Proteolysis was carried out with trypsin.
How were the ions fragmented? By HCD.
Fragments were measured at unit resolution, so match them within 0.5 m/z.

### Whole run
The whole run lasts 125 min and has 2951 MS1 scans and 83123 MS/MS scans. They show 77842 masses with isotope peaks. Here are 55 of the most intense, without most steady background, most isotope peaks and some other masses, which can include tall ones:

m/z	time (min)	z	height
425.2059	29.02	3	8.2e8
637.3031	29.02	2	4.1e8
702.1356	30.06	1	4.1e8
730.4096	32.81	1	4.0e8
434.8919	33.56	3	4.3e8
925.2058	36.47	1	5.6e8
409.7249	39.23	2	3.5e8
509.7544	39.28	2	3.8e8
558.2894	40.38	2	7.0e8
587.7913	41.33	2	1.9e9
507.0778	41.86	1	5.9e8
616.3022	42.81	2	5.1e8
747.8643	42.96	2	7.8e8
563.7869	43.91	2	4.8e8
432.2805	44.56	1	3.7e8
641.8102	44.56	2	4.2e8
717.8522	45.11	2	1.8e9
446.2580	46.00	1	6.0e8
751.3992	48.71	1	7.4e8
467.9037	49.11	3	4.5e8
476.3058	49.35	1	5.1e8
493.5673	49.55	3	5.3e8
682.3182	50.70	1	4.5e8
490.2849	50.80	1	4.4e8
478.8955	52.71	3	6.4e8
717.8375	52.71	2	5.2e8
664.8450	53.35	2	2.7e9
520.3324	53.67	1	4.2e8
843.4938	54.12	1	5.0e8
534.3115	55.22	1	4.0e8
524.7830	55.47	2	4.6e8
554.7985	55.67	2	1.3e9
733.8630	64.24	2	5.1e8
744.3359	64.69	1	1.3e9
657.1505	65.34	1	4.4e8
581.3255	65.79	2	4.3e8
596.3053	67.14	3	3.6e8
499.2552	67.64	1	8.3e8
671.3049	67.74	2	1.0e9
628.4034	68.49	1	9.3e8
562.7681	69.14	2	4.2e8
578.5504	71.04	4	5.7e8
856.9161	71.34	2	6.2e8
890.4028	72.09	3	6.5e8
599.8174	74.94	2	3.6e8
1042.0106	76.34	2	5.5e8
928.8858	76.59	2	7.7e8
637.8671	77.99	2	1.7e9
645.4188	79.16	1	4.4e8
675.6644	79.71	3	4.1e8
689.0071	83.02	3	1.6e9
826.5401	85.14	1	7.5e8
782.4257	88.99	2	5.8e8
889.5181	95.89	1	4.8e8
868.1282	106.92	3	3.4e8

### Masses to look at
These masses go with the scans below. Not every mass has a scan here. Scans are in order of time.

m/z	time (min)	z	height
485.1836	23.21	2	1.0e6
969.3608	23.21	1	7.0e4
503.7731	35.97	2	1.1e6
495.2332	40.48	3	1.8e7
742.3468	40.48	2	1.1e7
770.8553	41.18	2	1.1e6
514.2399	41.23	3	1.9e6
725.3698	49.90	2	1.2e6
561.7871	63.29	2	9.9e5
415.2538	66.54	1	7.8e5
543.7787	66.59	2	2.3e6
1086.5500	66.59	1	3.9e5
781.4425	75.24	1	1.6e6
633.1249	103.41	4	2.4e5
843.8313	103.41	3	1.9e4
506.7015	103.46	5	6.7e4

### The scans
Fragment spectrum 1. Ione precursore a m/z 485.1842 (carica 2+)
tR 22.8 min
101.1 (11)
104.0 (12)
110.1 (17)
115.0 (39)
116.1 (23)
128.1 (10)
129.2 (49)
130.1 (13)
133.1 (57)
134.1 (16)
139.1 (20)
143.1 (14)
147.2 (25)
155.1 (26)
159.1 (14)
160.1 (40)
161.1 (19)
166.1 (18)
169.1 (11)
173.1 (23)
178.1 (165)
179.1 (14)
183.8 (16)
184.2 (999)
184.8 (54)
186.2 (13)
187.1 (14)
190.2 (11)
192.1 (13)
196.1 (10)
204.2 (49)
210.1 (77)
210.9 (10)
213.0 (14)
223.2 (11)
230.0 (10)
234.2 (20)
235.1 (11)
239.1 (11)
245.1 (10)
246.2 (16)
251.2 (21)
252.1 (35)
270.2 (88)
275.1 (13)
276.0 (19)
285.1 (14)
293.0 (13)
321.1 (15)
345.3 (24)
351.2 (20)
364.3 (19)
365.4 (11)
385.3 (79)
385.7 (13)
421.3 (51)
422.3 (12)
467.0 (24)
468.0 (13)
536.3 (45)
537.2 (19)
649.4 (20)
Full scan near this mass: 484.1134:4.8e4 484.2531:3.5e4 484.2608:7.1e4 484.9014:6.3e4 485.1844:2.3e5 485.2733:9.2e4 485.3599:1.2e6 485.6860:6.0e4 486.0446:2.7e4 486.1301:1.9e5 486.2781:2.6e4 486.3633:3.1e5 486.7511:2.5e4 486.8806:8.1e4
Ranking:
#1 C[Carbamidomethyl]C[Carbamidomethyl]LN[Deamidated]GC[Carbamidomethyl]GK (confidence 90%)
Annotated peaks:
mz,ion
129.2,y1-H2O
133.1,a1
147.2,y1
204.2,y2
421.3,y4
422.3,y4 13C
536.3,y5
537.2,y5 13C
649.4,y6

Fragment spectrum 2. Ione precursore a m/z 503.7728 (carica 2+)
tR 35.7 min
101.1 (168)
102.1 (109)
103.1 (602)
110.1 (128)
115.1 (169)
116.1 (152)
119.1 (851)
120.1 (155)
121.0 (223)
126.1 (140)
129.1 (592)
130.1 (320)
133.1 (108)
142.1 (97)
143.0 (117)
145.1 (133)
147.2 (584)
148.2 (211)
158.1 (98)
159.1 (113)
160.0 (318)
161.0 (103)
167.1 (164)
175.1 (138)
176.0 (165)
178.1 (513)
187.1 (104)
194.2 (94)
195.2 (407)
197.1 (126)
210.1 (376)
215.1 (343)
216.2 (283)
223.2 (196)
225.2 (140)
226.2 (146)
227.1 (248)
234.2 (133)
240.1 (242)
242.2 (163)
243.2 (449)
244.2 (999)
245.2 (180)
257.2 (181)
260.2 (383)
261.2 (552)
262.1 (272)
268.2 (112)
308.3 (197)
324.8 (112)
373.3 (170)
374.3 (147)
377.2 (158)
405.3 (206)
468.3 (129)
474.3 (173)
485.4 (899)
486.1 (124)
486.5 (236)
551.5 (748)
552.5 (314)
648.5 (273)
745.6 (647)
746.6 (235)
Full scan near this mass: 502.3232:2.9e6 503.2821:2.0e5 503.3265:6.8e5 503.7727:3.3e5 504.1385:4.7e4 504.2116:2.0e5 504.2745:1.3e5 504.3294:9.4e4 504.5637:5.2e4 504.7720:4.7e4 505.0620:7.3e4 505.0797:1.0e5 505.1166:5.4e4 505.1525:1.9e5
Ranking:
#1 TC[Carbamidomethyl]PPPPIPK (confidence 99%)
Annotated peaks:
mz,ion
129.1,y1-H2O
147.2,y1
226.2,y2-H2O
234.2,a2
244.2,y2
262.1,b2
324.8,y6++
373.3,y7++
551.5,y5
552.5,y5 13C
648.5,y6
745.6,y7
746.6,y7 13C

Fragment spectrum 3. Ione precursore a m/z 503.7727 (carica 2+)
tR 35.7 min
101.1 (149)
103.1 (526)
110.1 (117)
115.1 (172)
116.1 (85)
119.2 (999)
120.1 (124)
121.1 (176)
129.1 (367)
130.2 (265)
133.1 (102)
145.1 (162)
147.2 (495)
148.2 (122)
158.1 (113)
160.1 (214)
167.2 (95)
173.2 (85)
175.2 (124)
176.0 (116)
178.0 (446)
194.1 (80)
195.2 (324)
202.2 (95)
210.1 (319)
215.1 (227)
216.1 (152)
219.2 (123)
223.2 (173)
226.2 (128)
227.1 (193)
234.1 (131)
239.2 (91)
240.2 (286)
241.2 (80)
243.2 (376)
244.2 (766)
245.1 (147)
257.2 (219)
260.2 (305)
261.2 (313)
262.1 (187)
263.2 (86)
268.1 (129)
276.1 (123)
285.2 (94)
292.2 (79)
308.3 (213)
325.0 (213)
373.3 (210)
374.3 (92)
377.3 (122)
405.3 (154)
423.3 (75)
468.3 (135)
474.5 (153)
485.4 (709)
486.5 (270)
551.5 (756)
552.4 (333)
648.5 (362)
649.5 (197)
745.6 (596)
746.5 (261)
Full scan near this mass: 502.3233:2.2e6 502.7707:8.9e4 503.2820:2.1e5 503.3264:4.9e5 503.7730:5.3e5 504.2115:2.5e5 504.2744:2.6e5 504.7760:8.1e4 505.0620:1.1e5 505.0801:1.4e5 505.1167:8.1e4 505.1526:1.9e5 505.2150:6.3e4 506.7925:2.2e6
Same precursor as scan 2 and at about the same time. Shared peaks include scan 2's b2, y1, y5, y6, y6++, y7 and y7++.
Ranking:
#1 TC[Carbamidomethyl]PPPPIPK (confidence 99%)
Annotated peaks:
mz,ion
129.1,y1-H2O
147.2,y1
234.1,a2
244.2,y2 or b2-H2O
262.1,b2
325.0,y6++
373.3,y7++
551.5,y5
552.4,y5 13C
648.5,y6
649.5,y6 13C
745.6,y7
746.5,y7 13C

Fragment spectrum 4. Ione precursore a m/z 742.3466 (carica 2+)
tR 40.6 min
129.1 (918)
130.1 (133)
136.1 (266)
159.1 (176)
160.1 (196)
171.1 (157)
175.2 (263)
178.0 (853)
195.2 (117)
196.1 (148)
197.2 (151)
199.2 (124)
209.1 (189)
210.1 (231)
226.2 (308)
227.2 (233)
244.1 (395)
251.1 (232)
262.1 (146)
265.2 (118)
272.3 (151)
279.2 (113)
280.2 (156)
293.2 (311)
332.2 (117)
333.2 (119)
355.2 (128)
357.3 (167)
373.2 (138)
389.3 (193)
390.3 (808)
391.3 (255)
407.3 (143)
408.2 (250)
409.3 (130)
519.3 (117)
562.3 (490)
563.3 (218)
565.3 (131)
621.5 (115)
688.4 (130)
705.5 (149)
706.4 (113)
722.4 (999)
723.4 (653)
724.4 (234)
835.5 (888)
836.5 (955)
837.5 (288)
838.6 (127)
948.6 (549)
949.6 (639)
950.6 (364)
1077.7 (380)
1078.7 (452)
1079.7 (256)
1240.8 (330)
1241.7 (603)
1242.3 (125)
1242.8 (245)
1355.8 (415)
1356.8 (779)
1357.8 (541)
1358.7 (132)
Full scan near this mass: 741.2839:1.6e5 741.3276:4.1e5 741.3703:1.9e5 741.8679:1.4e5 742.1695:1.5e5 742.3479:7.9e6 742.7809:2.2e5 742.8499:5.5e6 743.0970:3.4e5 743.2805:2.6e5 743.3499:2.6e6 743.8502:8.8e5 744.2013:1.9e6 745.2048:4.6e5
Ranking:
#1 KDYELLC[Carbamidomethyl]GDNTR (confidence 99%)
Annotated peaks:
mz,ion
136.1,imm(Y)
175.2,y1
226.2,b2-H2O
244.1,b2
389.3,b3-H2O
390.3,y3 or b3-NH3
407.3,b3
519.3,b4-NH3
562.3,y5
563.3,y5 13C
621.5,a5
722.4,y6
835.5,y7
948.6,y8
1077.7,y9
1240.8,y10
1355.8,y11

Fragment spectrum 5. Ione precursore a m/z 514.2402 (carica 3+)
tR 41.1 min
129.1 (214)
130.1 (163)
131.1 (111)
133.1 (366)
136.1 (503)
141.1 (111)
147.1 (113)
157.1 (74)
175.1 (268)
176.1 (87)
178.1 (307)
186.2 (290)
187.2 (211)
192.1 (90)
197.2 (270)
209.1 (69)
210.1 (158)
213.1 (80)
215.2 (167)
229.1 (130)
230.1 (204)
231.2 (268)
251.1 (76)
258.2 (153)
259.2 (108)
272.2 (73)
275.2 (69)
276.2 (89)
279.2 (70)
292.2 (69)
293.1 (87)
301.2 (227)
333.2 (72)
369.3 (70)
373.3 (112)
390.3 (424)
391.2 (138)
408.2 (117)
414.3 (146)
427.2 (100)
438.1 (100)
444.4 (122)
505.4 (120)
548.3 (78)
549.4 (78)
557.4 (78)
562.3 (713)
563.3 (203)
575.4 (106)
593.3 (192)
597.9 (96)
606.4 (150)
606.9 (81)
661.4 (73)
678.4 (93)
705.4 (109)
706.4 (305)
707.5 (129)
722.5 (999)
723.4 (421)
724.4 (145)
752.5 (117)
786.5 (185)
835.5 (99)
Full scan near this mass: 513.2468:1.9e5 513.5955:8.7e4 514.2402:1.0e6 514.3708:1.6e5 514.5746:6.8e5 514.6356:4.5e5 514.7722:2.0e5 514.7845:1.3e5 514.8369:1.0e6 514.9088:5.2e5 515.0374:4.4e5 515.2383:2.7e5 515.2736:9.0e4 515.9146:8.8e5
Relative to scan 4, this peptide measures about 57.02 Da heavier. Recurring here: that scan's y1, y5, y6 and y7. Moved by the same mass: scan 4's b2 to 301.2.
Ranking:
#1 [Carbamidomethyl]-KDYELLC[Carbamidomethyl]GDNTR (confidence 50%)
#2 KD[Carbamidomethyl]YELLC[Carbamidomethyl]GDNTR (confidence 20%)
#3 K[Carbamidomethyl]DYELLC[Carbamidomethyl]GDNTR (confidence 15%)
#4 anything else (confidence 15%)
Annotated peaks, taking the likeliest candidate:
mz,ion
136.1,imm(Y)
157.1,y1-H2O
175.1,y1
186.2,b1
258.2,y2-H2O
276.2,y2
301.2,b2
373.3,y3-NH3
390.3,y3
391.2,y3 13C
505.4,y4
562.3,y5
563.3,y5 13C
593.3,b4
678.4,y11++ or a5
706.4,b5
707.5,b5 13C
722.5,y6
723.4,y6 13C
835.5,y7

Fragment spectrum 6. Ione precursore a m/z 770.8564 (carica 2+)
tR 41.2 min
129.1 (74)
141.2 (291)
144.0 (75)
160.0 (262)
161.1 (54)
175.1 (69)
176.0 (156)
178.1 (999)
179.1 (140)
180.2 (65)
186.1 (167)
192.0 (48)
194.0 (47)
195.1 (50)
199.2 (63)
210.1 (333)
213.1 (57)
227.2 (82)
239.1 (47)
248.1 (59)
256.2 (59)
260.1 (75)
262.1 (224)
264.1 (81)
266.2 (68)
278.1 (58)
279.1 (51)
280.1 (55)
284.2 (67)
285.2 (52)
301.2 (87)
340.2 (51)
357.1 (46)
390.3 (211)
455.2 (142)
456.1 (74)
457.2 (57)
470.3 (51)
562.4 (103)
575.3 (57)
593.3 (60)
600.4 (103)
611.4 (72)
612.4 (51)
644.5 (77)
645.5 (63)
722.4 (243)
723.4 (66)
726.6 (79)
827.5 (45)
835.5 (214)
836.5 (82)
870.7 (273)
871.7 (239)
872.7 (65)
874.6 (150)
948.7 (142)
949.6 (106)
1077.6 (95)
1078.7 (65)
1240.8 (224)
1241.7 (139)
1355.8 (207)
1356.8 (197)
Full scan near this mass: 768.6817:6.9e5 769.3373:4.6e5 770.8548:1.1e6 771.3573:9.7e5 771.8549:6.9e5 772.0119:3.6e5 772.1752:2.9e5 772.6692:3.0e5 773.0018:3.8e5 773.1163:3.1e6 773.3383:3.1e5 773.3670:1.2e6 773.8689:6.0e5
Relative to scan 4, this peptide measures about 57.02 Da heavier. Shared peaks include scan 4's y1, y5, y6, y7, y8, y9, y10 and y11. Moved by the same mass: scan 4's b2 to 301.2.
Ranking:
#1 [Carbamidomethyl]-KDYELLC[Carbamidomethyl]GDNTR (confidence 75%)
#2 K[Carbamidomethyl]DYELLC[Carbamidomethyl]GDNTR (confidence 10%)
#3 anything else (confidence 15%)
Annotated peaks, taking the likeliest candidate:
mz,ion
175.1,y1
186.1,b1
284.2,b2-NH3
301.2,b2
390.3,y3
562.4,y5
575.3,b4-H2O
593.3,b4
722.4,y6
723.4,y6 13C
835.5,y7
836.5,y7 13C
948.7,y8
949.6,y8 13C
1077.6,y9
1078.7,y9 13C
1240.8,y10
1241.7,y10 13C
1355.8,y11
1356.8,y11 13C

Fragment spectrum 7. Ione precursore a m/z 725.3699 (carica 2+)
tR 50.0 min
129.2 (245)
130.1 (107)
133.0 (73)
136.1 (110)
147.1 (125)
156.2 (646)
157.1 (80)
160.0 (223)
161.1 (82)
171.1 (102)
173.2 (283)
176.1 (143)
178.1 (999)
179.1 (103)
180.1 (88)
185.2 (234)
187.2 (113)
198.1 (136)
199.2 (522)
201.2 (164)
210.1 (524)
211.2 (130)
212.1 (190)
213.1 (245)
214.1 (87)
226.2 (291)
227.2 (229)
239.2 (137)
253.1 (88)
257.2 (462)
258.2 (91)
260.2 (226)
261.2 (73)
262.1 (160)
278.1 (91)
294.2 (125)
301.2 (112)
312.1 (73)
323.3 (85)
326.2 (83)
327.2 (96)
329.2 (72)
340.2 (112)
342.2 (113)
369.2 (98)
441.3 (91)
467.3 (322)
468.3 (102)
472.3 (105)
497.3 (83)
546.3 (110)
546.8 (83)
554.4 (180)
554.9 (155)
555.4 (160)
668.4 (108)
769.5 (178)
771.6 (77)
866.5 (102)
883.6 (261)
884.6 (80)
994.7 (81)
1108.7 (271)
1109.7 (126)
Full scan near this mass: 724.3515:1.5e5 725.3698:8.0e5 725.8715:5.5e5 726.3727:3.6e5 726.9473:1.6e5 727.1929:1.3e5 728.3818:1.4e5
Ranking:
#1 LLDPQNTNSPLTH (confidence 99%)
Annotated peaks:
mz,ion
156.2,y1
199.2,a2
227.2,b2
239.2,y2-H2O
257.2,y2
342.2,b3
467.3,y4
468.3,y4 13C
554.4,y5
554.9,y10++
668.4,y6
769.5,y7
866.5,y8-NH3
883.6,y8
884.6,y8 13C
1108.7,y10
1109.7,y10 13C

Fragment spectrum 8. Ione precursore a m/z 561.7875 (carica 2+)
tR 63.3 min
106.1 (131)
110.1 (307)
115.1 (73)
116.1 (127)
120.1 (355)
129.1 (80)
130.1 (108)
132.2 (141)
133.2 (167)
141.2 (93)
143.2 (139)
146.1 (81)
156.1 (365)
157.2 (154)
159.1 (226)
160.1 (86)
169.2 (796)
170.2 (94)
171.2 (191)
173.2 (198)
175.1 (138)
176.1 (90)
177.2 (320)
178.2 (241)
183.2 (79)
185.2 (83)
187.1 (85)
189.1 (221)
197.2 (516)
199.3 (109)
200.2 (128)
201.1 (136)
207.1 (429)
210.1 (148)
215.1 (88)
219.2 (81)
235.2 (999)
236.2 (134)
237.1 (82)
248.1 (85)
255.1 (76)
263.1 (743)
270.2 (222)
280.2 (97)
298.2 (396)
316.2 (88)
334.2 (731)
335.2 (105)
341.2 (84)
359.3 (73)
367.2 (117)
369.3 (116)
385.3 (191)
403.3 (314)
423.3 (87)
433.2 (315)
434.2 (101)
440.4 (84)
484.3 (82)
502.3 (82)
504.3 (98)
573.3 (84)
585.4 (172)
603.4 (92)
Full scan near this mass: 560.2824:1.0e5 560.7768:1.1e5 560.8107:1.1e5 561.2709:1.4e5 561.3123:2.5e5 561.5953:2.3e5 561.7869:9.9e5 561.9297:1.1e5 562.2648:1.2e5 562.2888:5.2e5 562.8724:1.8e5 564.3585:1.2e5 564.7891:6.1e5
Ranking:
#1 DFAVSTVPVTS (confidence 99%)
Annotated peaks:
mz,ion
106.1,y1
120.1,imm(F)
189.1,y2-H2O
207.1,y2
235.2,a2
263.1,b2
316.2,b3-H2O
334.2,b3
385.3,y4-H2O
403.3,y4
433.2,b4
434.2,b4 13C
484.3,y5-H2O
502.3,y5
585.4,y6-H2O
603.4,y6

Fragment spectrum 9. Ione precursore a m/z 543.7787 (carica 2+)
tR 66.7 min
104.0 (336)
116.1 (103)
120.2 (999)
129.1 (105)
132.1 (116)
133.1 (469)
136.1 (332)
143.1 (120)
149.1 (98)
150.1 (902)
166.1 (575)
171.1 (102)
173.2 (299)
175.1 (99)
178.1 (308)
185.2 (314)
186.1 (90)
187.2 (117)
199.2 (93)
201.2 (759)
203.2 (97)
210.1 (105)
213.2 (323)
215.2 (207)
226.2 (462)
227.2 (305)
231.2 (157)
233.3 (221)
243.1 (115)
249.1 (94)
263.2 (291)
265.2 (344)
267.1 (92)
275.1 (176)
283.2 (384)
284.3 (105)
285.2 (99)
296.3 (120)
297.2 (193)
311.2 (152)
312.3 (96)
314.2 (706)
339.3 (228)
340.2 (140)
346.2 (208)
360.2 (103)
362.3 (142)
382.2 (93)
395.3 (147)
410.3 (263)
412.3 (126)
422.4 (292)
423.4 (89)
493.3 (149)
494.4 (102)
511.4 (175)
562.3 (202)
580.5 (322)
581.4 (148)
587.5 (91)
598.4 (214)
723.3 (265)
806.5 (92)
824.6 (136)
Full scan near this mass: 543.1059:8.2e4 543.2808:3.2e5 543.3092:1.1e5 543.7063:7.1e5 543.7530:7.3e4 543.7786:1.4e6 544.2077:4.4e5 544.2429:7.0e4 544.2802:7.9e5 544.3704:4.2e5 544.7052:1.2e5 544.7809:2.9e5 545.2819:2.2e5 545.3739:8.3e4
Ranking:
#1 APQLTSPELM (confidence 99%)
Annotated peaks:
mz,ion
104.0,imm(M)
132.1,y1-H2O
150.1,y1
263.2,y2
297.2,b3
410.3,b4
493.3,b5-H2O
511.4,b5
580.5,b6-H2O
581.4,b6-H2O 13C
598.4,b6
806.5,b8-H2O
824.6,b8

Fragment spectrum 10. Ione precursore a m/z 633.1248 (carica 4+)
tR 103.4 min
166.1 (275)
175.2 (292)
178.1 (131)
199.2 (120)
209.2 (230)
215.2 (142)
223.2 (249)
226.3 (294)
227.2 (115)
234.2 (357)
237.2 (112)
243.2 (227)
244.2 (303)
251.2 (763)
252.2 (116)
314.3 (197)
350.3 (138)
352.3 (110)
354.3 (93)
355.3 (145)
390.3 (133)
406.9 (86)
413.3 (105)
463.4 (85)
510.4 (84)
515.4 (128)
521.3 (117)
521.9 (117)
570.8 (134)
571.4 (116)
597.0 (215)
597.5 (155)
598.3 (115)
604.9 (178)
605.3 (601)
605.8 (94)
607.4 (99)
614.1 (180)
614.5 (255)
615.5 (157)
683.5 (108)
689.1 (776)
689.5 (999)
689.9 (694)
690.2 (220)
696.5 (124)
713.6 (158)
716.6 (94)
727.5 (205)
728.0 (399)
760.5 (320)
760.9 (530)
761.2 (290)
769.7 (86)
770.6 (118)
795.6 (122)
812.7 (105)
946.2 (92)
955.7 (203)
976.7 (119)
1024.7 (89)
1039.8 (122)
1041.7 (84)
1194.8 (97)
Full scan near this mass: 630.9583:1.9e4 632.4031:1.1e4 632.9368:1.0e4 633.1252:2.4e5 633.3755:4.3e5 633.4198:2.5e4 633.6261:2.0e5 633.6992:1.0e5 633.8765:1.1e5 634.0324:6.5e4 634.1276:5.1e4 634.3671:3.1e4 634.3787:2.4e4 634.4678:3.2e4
Ranking:
#1 LHVDPENFRLLGNVLVVVLARR (confidence 99%)
Annotated peaks:
mz,ion
175.2,y1
223.2,a2
251.2,b2
314.3,y2-NH3
350.3,b3
406.9,y7++
463.4,y8++
515.4,y4
614.5,y5
689.5,y18+++
696.5,b12++ or y6-NH3
713.6,y6
760.9,y20+++
795.6,y7-NH3
812.7,y7
1024.7,y9

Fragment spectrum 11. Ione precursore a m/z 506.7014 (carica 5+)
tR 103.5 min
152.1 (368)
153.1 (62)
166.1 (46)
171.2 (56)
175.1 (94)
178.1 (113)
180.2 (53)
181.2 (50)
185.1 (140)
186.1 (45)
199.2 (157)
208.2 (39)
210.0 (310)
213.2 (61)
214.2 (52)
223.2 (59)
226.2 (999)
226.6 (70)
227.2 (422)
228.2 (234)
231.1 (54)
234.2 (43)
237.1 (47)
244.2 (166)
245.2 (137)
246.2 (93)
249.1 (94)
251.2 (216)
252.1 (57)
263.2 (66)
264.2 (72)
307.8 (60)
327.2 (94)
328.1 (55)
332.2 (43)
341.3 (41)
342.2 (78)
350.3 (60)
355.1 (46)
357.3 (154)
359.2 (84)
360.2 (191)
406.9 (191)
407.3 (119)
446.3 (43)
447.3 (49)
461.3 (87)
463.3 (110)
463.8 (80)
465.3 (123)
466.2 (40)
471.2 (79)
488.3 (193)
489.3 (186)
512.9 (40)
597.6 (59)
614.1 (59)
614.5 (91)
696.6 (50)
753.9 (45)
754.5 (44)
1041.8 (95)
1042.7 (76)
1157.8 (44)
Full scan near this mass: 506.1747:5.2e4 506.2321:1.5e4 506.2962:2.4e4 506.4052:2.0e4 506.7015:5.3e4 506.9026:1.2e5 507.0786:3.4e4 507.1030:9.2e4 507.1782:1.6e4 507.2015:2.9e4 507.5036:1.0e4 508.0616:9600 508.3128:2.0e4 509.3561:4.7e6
The same neutral mass as scan 10, in a different charge state and at about the same time. Recurring here: that scan's b2, b3, y1, y5, y7++ and y8++.
Ranking:
#1 LHVDPENFRLLGNVLVVVLARR (confidence 99%)
Annotated peaks:
mz,ion
175.1,y1
223.2,a2
251.2,b2
307.8,y5++
332.2,b3-H2O
350.3,b3
357.3,y6++
406.9,y7++
447.3,b4-H2O
463.3,y8++
465.3,b4
466.2,b4 13C
512.9,y9++
614.5,y5

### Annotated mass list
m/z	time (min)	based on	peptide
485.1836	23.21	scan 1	C[Carbamidomethyl]C[Carbamidomethyl]LN[Deamidated]GC[Carbamidomethyl]GK
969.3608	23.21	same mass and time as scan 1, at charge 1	C[Carbamidomethyl]C[Carbamidomethyl]LN[Deamidated]GC[Carbamidomethyl]GK
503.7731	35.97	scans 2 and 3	TC[Carbamidomethyl]PPPPIPK
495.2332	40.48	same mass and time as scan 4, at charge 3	KDYELLC[Carbamidomethyl]GDNTR
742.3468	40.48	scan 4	KDYELLC[Carbamidomethyl]GDNTR
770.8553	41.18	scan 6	[Carbamidomethyl]-KDYELLC[Carbamidomethyl]GDNTR (site uncertain)
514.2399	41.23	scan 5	[Carbamidomethyl]-KDYELLC[Carbamidomethyl]GDNTR (site uncertain)
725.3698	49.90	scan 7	LLDPQNTNSPLTH
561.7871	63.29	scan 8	DFAVSTVPVTS
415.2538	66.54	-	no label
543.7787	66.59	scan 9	APQLTSPELM
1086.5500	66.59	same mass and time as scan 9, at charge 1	APQLTSPELM
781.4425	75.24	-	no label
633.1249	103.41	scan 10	LHVDPENFRLLGNVLVVVLARR
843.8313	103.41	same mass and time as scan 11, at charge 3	LHVDPENFRLLGNVLVVVLARR
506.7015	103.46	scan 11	LHVDPENFRLLGNVLVVVLARR